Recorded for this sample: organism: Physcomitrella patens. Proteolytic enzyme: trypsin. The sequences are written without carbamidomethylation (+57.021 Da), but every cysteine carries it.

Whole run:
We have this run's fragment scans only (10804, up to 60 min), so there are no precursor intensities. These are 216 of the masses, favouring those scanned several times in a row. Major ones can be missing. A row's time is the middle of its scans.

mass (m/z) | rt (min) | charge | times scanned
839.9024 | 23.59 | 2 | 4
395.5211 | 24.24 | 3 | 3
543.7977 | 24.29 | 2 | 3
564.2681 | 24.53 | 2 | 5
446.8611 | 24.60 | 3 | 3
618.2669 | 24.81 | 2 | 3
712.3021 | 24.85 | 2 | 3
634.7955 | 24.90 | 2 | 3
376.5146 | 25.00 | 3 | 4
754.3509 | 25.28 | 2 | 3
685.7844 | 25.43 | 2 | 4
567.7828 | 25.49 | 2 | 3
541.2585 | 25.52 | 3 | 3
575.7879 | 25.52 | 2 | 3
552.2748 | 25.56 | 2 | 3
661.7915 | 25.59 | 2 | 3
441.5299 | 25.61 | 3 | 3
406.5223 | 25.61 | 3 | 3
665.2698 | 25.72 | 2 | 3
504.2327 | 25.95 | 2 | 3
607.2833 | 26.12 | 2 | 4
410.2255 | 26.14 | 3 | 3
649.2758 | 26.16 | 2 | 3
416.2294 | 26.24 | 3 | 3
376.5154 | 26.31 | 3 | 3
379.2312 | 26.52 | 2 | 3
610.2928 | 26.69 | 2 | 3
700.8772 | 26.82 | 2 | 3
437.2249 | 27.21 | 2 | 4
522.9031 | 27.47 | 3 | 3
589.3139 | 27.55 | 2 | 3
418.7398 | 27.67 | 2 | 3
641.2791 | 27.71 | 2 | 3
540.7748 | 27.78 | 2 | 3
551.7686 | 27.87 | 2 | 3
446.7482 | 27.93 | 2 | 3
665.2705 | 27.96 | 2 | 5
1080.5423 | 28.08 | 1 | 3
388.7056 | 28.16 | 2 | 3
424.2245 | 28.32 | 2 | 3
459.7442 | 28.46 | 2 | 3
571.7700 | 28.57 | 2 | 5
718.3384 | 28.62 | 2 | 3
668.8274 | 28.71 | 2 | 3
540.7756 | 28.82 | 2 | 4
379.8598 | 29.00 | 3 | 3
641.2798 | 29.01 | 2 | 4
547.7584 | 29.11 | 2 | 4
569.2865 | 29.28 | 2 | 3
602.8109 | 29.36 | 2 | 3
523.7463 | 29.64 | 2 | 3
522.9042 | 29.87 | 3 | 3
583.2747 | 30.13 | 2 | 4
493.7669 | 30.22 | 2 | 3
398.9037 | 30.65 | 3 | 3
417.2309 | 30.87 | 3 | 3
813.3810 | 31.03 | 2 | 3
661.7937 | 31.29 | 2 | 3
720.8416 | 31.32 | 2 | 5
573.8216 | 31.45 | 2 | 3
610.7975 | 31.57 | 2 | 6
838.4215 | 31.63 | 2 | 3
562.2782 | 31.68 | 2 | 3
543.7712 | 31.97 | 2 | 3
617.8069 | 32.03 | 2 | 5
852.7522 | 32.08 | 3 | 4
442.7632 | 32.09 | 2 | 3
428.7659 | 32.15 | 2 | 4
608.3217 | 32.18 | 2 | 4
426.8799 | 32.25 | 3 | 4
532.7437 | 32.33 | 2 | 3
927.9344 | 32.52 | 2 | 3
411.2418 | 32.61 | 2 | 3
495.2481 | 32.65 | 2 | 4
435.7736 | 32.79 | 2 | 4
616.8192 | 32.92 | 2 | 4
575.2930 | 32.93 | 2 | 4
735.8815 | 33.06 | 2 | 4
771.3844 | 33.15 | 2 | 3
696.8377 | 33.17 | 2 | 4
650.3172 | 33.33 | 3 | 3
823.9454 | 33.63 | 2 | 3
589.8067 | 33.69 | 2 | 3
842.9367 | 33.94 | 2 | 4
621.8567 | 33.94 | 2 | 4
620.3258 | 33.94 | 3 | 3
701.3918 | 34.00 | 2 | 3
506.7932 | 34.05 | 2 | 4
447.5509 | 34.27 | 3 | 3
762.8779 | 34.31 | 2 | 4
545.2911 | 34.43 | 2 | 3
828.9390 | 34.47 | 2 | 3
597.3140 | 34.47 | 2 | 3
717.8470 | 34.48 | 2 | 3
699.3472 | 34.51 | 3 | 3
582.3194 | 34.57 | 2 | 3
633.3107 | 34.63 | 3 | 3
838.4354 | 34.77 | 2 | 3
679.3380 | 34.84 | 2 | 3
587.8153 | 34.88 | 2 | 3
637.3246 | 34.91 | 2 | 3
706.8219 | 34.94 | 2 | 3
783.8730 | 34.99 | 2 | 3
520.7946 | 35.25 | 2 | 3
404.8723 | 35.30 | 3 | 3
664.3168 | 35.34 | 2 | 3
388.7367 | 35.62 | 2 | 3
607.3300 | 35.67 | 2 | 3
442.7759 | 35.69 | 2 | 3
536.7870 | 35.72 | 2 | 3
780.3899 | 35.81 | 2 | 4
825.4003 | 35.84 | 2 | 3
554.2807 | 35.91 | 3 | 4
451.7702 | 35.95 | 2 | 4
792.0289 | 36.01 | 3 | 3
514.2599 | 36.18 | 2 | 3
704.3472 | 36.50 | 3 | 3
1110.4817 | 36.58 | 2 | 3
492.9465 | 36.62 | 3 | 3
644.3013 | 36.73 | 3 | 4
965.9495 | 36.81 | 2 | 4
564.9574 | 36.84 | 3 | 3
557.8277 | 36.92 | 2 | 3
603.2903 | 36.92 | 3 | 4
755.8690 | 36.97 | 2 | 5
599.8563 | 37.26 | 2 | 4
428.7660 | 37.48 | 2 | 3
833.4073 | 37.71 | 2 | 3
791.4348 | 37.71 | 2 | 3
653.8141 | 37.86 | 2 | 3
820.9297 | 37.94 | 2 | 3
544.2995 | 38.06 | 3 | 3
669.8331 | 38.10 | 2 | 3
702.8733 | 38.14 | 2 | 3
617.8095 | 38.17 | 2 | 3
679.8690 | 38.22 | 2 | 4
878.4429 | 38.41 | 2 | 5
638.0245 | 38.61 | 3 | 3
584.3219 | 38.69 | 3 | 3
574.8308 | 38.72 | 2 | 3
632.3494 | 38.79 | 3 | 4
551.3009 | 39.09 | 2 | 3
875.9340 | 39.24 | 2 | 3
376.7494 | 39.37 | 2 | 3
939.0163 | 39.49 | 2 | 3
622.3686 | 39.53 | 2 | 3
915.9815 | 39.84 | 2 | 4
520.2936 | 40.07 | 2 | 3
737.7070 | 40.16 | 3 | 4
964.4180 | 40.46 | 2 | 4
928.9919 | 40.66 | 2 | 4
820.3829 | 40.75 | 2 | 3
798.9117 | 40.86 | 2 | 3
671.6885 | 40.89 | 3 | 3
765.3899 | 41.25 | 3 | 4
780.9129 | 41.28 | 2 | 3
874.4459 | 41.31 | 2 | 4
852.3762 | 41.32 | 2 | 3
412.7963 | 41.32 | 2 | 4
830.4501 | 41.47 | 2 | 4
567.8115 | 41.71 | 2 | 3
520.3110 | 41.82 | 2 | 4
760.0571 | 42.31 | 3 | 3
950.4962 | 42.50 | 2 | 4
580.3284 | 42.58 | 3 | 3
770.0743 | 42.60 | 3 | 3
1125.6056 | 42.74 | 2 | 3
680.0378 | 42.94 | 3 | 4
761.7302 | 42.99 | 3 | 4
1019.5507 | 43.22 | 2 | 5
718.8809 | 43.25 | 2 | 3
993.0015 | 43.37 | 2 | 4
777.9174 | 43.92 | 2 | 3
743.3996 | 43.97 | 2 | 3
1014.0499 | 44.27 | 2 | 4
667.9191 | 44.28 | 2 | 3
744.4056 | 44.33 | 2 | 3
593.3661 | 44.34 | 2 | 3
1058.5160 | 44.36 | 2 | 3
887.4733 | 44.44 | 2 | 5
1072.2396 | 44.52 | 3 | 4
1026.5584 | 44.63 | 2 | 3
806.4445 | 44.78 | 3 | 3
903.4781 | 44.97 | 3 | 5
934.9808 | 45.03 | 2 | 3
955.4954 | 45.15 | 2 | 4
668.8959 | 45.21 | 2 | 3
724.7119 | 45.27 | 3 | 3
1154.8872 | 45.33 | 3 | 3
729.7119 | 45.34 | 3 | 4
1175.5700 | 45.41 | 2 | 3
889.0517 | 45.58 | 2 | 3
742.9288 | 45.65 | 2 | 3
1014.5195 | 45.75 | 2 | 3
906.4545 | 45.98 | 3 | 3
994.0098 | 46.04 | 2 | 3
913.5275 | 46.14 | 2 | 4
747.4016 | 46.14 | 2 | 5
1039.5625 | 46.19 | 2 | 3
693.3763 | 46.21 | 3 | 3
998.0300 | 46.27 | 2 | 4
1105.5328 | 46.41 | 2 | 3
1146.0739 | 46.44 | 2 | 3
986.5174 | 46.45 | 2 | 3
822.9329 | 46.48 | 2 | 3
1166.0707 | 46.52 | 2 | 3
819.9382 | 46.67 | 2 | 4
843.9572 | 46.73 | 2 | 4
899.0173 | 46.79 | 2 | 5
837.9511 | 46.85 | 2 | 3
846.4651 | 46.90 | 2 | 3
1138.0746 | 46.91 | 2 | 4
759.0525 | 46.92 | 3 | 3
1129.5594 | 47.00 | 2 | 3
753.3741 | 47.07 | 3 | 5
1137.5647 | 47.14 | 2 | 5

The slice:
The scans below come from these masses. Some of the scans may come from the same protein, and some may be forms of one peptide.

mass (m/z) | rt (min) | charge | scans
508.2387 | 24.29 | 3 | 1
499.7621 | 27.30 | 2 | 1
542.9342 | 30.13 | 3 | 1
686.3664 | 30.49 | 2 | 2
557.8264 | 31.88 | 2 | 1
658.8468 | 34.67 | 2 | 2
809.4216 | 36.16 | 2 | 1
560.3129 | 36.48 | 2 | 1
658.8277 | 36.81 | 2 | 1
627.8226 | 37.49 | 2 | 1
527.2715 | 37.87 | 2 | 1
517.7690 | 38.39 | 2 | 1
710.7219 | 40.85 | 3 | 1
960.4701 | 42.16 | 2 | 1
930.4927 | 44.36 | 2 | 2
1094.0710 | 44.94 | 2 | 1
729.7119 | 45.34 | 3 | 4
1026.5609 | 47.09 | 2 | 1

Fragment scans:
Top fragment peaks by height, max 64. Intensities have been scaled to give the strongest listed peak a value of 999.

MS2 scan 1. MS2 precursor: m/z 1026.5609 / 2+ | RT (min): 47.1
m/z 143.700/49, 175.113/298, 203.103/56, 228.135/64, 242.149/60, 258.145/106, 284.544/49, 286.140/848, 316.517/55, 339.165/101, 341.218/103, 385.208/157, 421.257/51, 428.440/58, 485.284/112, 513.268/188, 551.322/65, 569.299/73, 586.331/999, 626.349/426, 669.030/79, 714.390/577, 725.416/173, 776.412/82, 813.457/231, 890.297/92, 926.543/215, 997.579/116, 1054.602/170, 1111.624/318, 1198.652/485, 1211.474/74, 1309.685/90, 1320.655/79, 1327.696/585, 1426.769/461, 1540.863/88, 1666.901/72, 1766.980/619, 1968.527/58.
First choice: unidentified

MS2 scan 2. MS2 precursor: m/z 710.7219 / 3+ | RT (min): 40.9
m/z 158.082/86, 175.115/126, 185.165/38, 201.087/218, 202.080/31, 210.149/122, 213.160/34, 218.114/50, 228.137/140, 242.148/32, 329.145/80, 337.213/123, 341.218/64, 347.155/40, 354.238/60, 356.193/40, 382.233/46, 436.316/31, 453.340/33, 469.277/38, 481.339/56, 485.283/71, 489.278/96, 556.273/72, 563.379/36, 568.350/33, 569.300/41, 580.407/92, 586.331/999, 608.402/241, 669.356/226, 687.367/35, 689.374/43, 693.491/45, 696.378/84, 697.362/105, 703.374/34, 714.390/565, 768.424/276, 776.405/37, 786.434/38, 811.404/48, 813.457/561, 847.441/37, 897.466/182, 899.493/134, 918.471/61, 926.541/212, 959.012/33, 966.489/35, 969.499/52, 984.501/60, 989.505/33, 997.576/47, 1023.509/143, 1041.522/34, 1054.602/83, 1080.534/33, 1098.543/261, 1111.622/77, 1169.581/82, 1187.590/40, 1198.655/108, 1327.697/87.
First choice: unknown

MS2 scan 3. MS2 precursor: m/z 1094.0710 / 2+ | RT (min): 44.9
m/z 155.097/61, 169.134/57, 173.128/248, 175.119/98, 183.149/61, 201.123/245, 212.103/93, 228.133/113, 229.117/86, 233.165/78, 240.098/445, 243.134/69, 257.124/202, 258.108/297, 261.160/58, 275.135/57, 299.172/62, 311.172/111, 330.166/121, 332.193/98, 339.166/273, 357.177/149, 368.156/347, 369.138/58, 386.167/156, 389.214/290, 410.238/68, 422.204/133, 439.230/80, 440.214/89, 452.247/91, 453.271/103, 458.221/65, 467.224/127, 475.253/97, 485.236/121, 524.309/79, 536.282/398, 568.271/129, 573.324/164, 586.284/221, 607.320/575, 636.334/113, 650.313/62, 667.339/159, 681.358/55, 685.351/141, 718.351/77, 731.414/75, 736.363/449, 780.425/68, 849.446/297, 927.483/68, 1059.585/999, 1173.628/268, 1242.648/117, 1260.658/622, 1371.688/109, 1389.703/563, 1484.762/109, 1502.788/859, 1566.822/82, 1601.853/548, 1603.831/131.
First choice: TVEQQVLESNPLLEAFGNAK (confidence 99%)
Protein: Uncharacterized protein (LOC112286931, A0A2K1K4J9, Physcomitrium patens)
Identified fragments:
332.193	y3
389.214	y4
536.282	y5
607.320	y6
736.363	y7
849.446	y8
1059.585	y10
1173.628	y11
1260.658	y12
1389.703	y13
1502.788	y14
1601.853	y15
201.123	b2
330.166	b3
458.221	b4
586.284	b5
685.351	b6
927.483	b8
718.351	y7-H2O
1242.648	y12-H2O
1371.688	y13-H2O
1484.762	y14-H2O
440.214	b4-H2O
568.271	b5-H2O
667.339	b6-H2O
780.425	b7-H2O
173.128	a2
212.103	int. NP
228.133	int. QV
229.117	int. VE
240.098	int. EQ-H2O
243.134	int. LE
257.124	int. QQ
258.108	int. EQ
339.166	int. VEQ-H2O
357.177	int. VEQ
368.156	int. EQQ-H2O
386.167	int. EQQ
453.271	int. PLLE
485.236	int. VEQQ
524.309	int. PLLEA

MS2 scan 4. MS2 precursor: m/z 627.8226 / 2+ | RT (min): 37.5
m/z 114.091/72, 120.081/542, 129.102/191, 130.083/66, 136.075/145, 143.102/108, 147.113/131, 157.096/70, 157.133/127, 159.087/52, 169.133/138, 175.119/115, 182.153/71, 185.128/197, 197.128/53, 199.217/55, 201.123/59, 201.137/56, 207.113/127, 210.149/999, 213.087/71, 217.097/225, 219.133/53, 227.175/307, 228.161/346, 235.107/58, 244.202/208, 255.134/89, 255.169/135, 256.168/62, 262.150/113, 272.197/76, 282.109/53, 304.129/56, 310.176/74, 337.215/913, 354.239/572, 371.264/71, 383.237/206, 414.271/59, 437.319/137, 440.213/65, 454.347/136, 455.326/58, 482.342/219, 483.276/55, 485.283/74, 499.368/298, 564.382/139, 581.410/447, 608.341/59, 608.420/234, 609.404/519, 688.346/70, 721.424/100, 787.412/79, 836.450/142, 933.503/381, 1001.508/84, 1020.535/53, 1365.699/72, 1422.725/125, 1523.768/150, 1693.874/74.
First choice: FSSPDLNIAYK (confidence 99%)
Protein: magnesium chelatase (LOC112287734, A0A2K1JYZ2, Physcomitrium patens)
Identified fragments:
147.113	y1
310.176	y2
608.341	y5
721.424	y6
836.450	y7
933.503	y8
1020.535	y9
235.107	b2
129.102	y1-H2O
217.097	b2-H2O
304.129	b3-H2O
207.113	a2
120.081	immonium F
136.075	immonium Y
Likely co-fragmented peptide: ALAVTGPGGAFVQGASYRR [z=3] - y1 175.119, b2 185.128, y13 1365.699, y14 1422.725, y15 1523.768, y17 1693.874

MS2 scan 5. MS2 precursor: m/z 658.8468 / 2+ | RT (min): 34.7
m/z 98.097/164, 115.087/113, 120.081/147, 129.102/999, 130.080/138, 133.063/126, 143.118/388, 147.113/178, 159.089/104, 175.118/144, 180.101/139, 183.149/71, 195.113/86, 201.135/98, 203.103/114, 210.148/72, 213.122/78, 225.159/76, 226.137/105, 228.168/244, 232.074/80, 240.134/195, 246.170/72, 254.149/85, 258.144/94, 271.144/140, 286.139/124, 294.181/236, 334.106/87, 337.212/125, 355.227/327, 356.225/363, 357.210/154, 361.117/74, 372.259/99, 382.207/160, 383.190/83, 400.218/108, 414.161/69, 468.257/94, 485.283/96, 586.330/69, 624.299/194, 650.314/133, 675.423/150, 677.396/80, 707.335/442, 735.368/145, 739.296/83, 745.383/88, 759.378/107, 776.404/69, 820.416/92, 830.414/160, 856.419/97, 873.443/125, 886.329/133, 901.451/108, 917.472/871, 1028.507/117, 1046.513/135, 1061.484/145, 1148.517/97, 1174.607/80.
First choice: unidentified

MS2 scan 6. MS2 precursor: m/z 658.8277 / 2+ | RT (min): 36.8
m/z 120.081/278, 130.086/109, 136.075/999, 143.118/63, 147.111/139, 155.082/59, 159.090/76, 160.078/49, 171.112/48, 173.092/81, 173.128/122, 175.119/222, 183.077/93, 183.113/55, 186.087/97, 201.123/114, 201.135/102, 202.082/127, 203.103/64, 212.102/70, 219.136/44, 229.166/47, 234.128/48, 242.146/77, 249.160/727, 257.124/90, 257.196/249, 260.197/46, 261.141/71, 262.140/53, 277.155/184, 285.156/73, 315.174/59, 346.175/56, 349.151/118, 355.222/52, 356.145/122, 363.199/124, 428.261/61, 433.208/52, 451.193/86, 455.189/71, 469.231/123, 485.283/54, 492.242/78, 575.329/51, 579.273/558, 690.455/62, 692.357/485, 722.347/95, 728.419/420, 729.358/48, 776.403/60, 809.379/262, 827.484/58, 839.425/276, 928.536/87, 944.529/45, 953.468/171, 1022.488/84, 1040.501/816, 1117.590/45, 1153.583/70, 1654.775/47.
First choice: YLSNFISETSR (confidence 99%)
Protein: Small ribosomal subunit protein bS18c (LOC112286509, A0A2K1K1L0, Physcomitrium patens)
Identified fragments:
175.119	y1
363.199	y3
492.242	y4
579.273	y5
692.357	y6
839.425	y7
953.468	y8
1040.501	y9
1153.583	y10
277.155	b2
1022.488	y9-H2O
346.175	b3-H2O
249.160	a2
173.128	int. LS-CO
183.113	int. LS-H2O
201.123	int. LS
202.082	int. SN
349.151	int. SNF
120.081	immonium F
136.075	immonium Y

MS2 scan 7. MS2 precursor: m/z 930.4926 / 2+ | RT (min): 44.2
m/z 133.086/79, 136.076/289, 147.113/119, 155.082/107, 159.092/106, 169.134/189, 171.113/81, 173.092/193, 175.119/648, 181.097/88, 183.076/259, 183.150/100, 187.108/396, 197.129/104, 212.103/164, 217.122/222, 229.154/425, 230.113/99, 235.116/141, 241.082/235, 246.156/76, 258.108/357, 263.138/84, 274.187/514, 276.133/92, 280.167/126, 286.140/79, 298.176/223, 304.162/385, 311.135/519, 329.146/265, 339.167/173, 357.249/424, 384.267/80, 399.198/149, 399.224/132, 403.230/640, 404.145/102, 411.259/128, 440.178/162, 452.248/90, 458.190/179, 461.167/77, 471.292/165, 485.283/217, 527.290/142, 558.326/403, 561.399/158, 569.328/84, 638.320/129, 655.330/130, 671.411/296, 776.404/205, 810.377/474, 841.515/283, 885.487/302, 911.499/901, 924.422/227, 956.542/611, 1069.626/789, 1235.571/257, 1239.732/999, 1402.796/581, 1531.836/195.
First choice: EAQEYGLIDAVISNPLK (confidence 99%)
Protein: ATP-dependent Clp protease proteolytic subunit (LOC112276961, A0A2K1IGD6, Physcomitrium patens)
Identified fragments:
147.113	y1
357.249	y3
471.292	y4
558.326	y5
671.411	y6
841.515	y8
956.542	y9
1069.626	y10
1239.732	y12
1402.796	y13
1531.836	y14
329.146	b3
458.190	b4
183.076	b2-H2O
311.135	b3-H2O
440.178	b4-H2O
173.092	a2
171.113	int. GL
212.103	int. NP
230.113	int. QE-CO
258.108	int. QE
286.140	int. DAV
399.224	int. GLID
136.076	immonium Y

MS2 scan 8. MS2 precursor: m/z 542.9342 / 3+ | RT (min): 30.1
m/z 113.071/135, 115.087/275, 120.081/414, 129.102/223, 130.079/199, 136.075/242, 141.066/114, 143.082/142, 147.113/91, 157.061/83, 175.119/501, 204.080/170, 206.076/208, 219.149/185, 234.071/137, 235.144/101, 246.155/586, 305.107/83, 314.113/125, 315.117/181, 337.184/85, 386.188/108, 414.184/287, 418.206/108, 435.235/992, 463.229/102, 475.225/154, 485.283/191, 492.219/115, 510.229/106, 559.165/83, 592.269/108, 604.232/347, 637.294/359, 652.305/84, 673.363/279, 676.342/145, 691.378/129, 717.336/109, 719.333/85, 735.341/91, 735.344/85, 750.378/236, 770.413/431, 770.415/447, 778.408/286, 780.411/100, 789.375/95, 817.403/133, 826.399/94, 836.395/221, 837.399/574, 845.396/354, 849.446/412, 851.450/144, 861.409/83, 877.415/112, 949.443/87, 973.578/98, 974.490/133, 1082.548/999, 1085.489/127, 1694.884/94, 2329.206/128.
First choice: AAPSHSTPQISDPYR (confidence 90%)
Protein: Uncharacterized protein (LOC112294839, A0A2K1J4E1, Physcomitrium patens)
Identified fragments:
175.119	y1
435.235	y3
637.294	y5
750.378	y6
143.082	b2
652.305	b7
877.415	b9
418.206	y3-NH3
861.409	y7-NH3
115.087	a2
510.229	int. PSHST
136.075	immonium Y

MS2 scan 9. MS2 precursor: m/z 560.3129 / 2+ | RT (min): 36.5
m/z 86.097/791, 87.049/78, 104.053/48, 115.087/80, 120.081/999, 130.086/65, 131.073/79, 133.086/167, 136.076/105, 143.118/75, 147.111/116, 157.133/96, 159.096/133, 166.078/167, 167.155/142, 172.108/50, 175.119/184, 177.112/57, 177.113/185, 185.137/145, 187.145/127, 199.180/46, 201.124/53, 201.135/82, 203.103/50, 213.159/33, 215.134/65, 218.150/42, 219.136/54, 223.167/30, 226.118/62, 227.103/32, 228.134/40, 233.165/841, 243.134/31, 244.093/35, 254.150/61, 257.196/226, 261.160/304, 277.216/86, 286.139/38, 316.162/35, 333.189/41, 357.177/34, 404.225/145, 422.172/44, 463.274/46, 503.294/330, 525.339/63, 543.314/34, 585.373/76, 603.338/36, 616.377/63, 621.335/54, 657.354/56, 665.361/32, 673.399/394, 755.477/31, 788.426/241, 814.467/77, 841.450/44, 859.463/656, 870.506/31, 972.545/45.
First choice: FLADGIVATGR (confidence 99%)
Protein: Glutamate decarboxylase (LOC112275488, A0A2K1IIK7, Physcomitrium patens)
Identified fragments:
175.119	y1
333.189	y3
404.225	y4
503.294	y5
616.377	y6
673.399	y7
788.426	y8
859.463	y9
972.545	y10
261.160	b2
316.162	y3-NH3
841.450	y9-H2O
233.165	a2
213.159	int. IV
244.093	int. ADG
286.139	int. DGI
357.177	int. LADG
86.097	immonium L/I
120.081	immonium F

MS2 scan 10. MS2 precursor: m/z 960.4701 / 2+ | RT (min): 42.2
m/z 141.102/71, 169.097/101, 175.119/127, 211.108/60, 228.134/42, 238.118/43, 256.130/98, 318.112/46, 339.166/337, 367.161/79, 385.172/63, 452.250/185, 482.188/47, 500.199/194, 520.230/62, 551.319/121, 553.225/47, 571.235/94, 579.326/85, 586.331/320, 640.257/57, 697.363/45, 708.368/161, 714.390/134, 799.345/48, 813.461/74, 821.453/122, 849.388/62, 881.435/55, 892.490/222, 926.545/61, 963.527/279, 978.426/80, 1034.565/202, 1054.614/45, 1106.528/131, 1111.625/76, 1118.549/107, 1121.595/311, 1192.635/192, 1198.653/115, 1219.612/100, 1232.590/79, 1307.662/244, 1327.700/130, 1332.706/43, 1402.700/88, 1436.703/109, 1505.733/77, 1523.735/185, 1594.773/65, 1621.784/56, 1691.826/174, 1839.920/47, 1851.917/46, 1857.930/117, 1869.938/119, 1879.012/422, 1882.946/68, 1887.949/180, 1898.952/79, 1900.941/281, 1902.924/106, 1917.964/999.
First choice: QGISSDIIKELTDCNAR (confidence 90%)
Identified fragments:
175.119	y1
520.230	y4
849.388	y7
978.426	y8
1106.528	y9
1219.612	y10
1332.706	y11
1621.784	y14
571.235	b6-NH3

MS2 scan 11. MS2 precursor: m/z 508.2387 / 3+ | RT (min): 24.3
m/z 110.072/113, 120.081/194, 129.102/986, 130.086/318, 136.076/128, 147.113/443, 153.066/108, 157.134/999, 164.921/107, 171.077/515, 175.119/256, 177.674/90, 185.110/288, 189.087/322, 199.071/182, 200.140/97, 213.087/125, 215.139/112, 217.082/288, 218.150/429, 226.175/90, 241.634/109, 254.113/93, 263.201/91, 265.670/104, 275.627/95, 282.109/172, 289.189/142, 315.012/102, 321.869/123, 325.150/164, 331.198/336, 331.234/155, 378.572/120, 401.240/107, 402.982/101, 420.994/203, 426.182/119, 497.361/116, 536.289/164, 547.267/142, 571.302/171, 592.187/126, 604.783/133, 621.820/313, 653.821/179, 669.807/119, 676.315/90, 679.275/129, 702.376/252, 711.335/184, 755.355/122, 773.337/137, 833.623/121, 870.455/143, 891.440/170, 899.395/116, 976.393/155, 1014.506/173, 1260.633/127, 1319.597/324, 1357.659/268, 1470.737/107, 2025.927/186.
First choice: TDM[+15.9949]EEAKNQEIAK (confidence 90%)
Protein: Uncharacterized protein (LOC112286931, A0A2K1K4J9, Physcomitrium patens)
Identified fragments:
147.113	y1
218.150	y2
331.234	y3
702.376	y6
653.821	y11²⁺
711.335	y12²⁺
217.082	b2
129.102	y1-H2O
130.086	y1-NH3
200.140	y2-H2O
621.820	y11-CH4SO²⁺
1357.659	y12-CH4SO
199.071	b2-H2O
189.087	a2

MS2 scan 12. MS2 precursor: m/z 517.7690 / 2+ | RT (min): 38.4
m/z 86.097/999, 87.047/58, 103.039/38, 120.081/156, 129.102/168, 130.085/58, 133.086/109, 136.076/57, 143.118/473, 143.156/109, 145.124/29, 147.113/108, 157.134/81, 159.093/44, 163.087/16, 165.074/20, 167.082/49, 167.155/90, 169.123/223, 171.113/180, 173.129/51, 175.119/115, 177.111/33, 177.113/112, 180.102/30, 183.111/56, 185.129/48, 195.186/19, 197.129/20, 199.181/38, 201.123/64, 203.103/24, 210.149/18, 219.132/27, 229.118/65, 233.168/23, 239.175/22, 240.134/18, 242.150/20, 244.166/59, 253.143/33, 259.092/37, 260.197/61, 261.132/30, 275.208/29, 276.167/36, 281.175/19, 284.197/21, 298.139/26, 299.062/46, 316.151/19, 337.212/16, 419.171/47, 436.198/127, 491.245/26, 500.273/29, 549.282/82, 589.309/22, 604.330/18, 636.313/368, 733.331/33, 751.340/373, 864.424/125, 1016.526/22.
First choice: GLLDSLCTR (confidence 99%)
Protein: Uncharacterized protein (LOC112286931, A0A2K1K4J9, Physcomitrium patens)
Identified fragments:
175.119	y1
276.167	y2
436.198	y3
549.282	y4
636.313	y5
751.340	y6
864.424	y7
171.113	b2
284.197	b3
419.171	y3-NH3
733.331	y6-H2O
143.118	a2
173.129	int. SL-CO
183.111	int. SL-H2O
201.123	int. SL
229.118	int. LD
298.139	int. LDS-H2O
316.151	int. LDS
86.097	immonium L/I

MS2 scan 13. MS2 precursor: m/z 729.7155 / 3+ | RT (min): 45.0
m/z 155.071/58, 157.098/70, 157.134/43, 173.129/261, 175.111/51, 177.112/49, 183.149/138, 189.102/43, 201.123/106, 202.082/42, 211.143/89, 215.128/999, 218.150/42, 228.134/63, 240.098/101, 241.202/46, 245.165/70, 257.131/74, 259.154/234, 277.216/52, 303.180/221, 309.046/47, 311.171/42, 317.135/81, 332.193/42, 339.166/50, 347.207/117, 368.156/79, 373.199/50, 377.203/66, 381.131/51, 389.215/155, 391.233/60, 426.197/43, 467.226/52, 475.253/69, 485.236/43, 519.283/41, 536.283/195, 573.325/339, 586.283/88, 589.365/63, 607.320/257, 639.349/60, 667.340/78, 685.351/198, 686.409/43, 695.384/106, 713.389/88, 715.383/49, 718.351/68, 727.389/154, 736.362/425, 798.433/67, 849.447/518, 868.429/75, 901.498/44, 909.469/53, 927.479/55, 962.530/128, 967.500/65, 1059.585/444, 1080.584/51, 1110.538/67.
Same neutral mass as scan 3, at another charge and at about the same time. The peaks in common include that scan's b8, y3, y4, y5, y6, y7, y8 and y10.
First choice: TVEQQVLESNPLLEAFGNAK (confidence 99%)
Protein: Uncharacterized protein (LOC112286931, A0A2K1K4J9, Physcomitrium patens)
Identified fragments:
218.150	y2
332.193	y3
389.215	y4
536.283	y5
607.320	y6
736.362	y7
849.447	y8
962.530	y9
1059.585	y10
201.123	b2
586.283	b5
685.351	b6
798.433	b7
927.479	b8
718.351	y7-H2O
667.340	b6-H2O
909.469	b8-H2O
1110.538	b10-H2O
173.129	a2
183.149	int. PL-CO
202.082	int. SN
211.143	int. PL
228.134	int. QV
485.236	int. VEQQ

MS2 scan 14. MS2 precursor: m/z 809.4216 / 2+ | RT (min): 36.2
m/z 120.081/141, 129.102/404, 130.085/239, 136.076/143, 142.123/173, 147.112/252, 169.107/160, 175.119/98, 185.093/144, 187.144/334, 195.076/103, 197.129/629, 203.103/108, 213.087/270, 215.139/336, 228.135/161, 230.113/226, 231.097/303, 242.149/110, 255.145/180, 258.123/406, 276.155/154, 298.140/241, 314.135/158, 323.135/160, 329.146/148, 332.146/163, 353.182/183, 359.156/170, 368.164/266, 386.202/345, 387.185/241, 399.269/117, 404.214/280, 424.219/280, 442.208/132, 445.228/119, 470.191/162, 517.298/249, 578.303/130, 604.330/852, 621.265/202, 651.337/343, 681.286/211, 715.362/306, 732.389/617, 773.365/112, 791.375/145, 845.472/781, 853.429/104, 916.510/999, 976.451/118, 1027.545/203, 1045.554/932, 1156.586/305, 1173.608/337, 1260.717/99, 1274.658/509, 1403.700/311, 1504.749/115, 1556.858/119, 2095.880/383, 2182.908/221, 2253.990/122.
First choice: ITETQEALQSLQEK (confidence 99%)
Protein: Uncharacterized protein (LOC112286931, A0A2K1K4J9, Physcomitrium patens)
Identified fragments:
147.112	y1
276.155	y2
404.214	y3
517.298	y4
604.330	y5
732.389	y6
845.472	y7
916.510	y8
1045.554	y9
1173.608	y10
1274.658	y11
1403.700	y12
1504.749	y13
215.139	b2
445.228	b4
773.365	b7
129.102	y1-H2O
130.085	y1-NH3
386.202	y3-H2O
387.185	y3-NH3
715.362	y6-NH3
1027.545	y9-H2O
1156.586	y10-NH3
578.303	y10-H2O²⁺
197.129	b2-H2O
187.144	a2
203.103	int. TE-CO
213.087	int. TE-H2O
230.113	int. TQ
231.097	int. TE
242.149	int. LQ
314.135	int. TET-H2O
329.146	int. QEA
332.146	int. TET
359.156	int. ETQ

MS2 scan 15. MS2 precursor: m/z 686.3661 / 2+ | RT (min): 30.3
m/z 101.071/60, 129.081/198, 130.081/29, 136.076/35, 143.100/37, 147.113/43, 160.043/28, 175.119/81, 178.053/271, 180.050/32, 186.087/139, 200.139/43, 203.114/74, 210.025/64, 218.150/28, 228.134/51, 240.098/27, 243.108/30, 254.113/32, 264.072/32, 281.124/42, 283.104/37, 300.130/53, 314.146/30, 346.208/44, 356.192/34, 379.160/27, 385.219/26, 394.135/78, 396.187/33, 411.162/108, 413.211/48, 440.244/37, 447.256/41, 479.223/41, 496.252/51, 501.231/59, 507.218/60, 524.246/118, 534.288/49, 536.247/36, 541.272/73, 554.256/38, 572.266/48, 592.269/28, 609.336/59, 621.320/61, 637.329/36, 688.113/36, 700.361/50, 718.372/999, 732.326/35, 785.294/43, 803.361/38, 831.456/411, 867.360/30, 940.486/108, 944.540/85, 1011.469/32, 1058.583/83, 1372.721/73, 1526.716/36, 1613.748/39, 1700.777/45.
First choice: GAGQNIIPSSTGAAK (confidence 99%)
Protein: Glyceraldehyde-3-phosphate dehydrogenase (LOC112283220, A0A2K1KDS4, Physcomitrium patens)
Identified fragments:
147.113	y1
218.150	y2
346.208	y4
447.256	y5
534.288	y6
621.320	y7
718.372	y8
831.456	y9
944.540	y10
1058.583	y11
186.087	b3
314.146	b4
541.272	b6
200.139	y2-H2O
700.361	y8-H2O
411.162	b5-NH3
524.246	b6-NH3
637.329	b7-NH3
101.071	a2
228.134	int. NI
243.108	int. QN
300.130	int. GQN
356.192	int. QNI
413.211	int. GQNI
501.231	int. PSSTGA

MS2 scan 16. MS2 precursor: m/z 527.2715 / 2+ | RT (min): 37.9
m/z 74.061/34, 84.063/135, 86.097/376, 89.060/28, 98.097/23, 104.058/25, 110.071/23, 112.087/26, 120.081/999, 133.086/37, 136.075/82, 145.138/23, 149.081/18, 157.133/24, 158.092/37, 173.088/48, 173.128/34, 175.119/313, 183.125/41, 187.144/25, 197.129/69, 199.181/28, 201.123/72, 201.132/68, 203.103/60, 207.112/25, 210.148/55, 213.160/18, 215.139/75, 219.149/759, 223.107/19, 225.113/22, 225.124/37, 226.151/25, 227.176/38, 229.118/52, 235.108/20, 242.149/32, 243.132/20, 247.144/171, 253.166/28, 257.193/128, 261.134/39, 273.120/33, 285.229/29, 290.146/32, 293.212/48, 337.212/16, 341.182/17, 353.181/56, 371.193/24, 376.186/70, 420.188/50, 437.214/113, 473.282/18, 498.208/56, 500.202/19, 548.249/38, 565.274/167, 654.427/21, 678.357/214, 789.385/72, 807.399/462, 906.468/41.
First choice: FVEIQFDR (confidence 99%)
Protein: Uncharacterized protein (LOC112286931, A0A2K1K4J9, Physcomitrium patens)
Identified fragments:
175.119	y1
290.146	y2
437.214	y3
565.274	y4
678.357	y5
807.399	y6
906.468	y7
247.144	b2
376.186	b3
158.092	y1-NH3
273.120	y2-NH3
420.188	y3-NH3
548.249	y4-NH3
789.385	y6-H2O
219.149	a2
201.123	int. VE-CO
215.139	int. EI-CO
225.124	int. EI-H2O
229.118	int. VE
242.149	int. IQ
243.132	int. EI
353.181	int. EIQ-H2O
371.193	int. EIQ
86.097	immonium L/I
112.087	immonium R-NH3
120.081	immonium F

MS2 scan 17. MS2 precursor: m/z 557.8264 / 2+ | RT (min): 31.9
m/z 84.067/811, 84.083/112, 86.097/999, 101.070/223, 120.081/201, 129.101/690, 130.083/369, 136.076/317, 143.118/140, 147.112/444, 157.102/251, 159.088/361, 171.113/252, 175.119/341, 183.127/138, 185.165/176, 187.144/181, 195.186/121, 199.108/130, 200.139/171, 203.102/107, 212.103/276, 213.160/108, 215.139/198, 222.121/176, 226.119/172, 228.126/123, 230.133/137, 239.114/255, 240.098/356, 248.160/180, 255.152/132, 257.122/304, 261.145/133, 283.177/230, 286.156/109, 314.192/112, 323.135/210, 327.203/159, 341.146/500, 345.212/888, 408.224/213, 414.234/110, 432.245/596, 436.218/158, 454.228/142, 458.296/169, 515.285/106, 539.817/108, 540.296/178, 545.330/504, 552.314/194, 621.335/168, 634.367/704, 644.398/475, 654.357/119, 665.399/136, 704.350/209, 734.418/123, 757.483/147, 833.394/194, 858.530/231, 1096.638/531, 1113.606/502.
First choice: QQTLVLSPTK (confidence 99%)
Protein: Uncharacterized protein (LOC112286931, A0A2K1K4J9, Physcomitrium patens)
Identified fragments:
147.112	y1
248.160	y2
345.212	y3
432.245	y4
545.330	y5
644.398	y6
757.483	y7
858.530	y8
257.122	b2
129.101	y1-H2O
327.203	y3-H2O
414.234	y4-H2O
314.192	y6-NH3²⁺
239.114	b2-H2O
240.098	b2-NH3
341.146	b3-NH3
454.228	b4-NH3
552.314	b5-H2O
665.399	b6-H2O
101.070	a1
171.113	int. PT-CO
185.165	int. LV-CO
187.144	int. TL-CO
199.108	int. PT
213.160	int. LV
215.139	int. TL
86.097	immonium L/I

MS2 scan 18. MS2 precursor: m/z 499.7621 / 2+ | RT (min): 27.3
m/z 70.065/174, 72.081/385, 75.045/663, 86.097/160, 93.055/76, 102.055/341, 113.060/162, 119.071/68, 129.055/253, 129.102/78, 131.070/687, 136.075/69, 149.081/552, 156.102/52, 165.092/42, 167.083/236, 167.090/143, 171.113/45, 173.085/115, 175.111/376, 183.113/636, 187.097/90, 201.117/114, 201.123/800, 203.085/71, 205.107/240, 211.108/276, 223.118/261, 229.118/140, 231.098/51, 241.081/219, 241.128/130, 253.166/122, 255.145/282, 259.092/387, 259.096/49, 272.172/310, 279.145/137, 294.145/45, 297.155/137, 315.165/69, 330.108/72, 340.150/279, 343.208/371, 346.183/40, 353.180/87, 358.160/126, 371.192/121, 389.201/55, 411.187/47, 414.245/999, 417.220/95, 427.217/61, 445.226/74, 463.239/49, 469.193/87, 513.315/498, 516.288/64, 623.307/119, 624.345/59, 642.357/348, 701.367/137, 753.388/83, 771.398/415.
First choice: none found

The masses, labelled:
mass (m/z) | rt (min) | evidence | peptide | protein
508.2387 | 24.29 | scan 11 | TDM[+15.9949]EEAKNQEIAK | Uncharacterized protein (A0A2K1K4J9)
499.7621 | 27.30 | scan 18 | unknown | -
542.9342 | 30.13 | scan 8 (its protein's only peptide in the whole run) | AAPSHSTPQISDPYR | Uncharacterized protein (A0A2K1J4E1) (rests on one peptide)
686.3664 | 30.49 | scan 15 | GAGQNIIPSSTGAAK | Glyceraldehyde-3-phosphate dehydrogenase (A0A2K1KDS4)
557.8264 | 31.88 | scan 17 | QQTLVLSPTK | Uncharacterized protein (A0A2K1K4J9)
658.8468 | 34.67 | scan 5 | unknown | -
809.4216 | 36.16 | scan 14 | ITETQEALQSLQEK | Uncharacterized protein (A0A2K1K4J9)
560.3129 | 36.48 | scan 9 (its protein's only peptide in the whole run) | FLADGIVATGR | Glutamate decarboxylase (A0A2K1IIK7) (rests on one peptide)
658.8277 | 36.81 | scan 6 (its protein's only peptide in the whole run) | YLSNFISETSR | Small ribosomal subunit protein bS18c (A0A2K1K1L0) (rests on one peptide)
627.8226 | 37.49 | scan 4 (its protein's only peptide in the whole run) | FSSPDLNIAYK | magnesium chelatase (A0A2K1JYZ2) (rests on one peptide)
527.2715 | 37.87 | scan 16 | FVEIQFDR | Uncharacterized protein (A0A2K1K4J9)
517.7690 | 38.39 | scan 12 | GLLDSLCTR | Uncharacterized protein (A0A2K1K4J9)
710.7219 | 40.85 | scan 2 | unknown | -
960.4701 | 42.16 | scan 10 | QGISSDIIKELTDCNAR | -
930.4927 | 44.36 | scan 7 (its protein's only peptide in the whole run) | EAQEYGLIDAVISNPLK | ATP-dependent Clp protease proteolytic subunit (A0A2K1IGD6) (rests on one peptide)
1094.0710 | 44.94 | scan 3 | TVEQQVLESNPLLEAFGNAK | Uncharacterized protein (A0A2K1K4J9)
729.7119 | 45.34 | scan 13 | TVEQQVLESNPLLEAFGNAK | Uncharacterized protein (A0A2K1K4J9)
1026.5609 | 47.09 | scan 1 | unknown | -

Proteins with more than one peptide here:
- Scans 3, 11, 12, 13, 14, 16 and 17: 6 peptides of Uncharacterized protein (LOC112286931, A0A2K1K4J9, Physcomitrium patens). These scans cover residues 192-211, 224-231, 372-380, 919-931, 1030-1043 and 1056-1065 of its 1542 residues.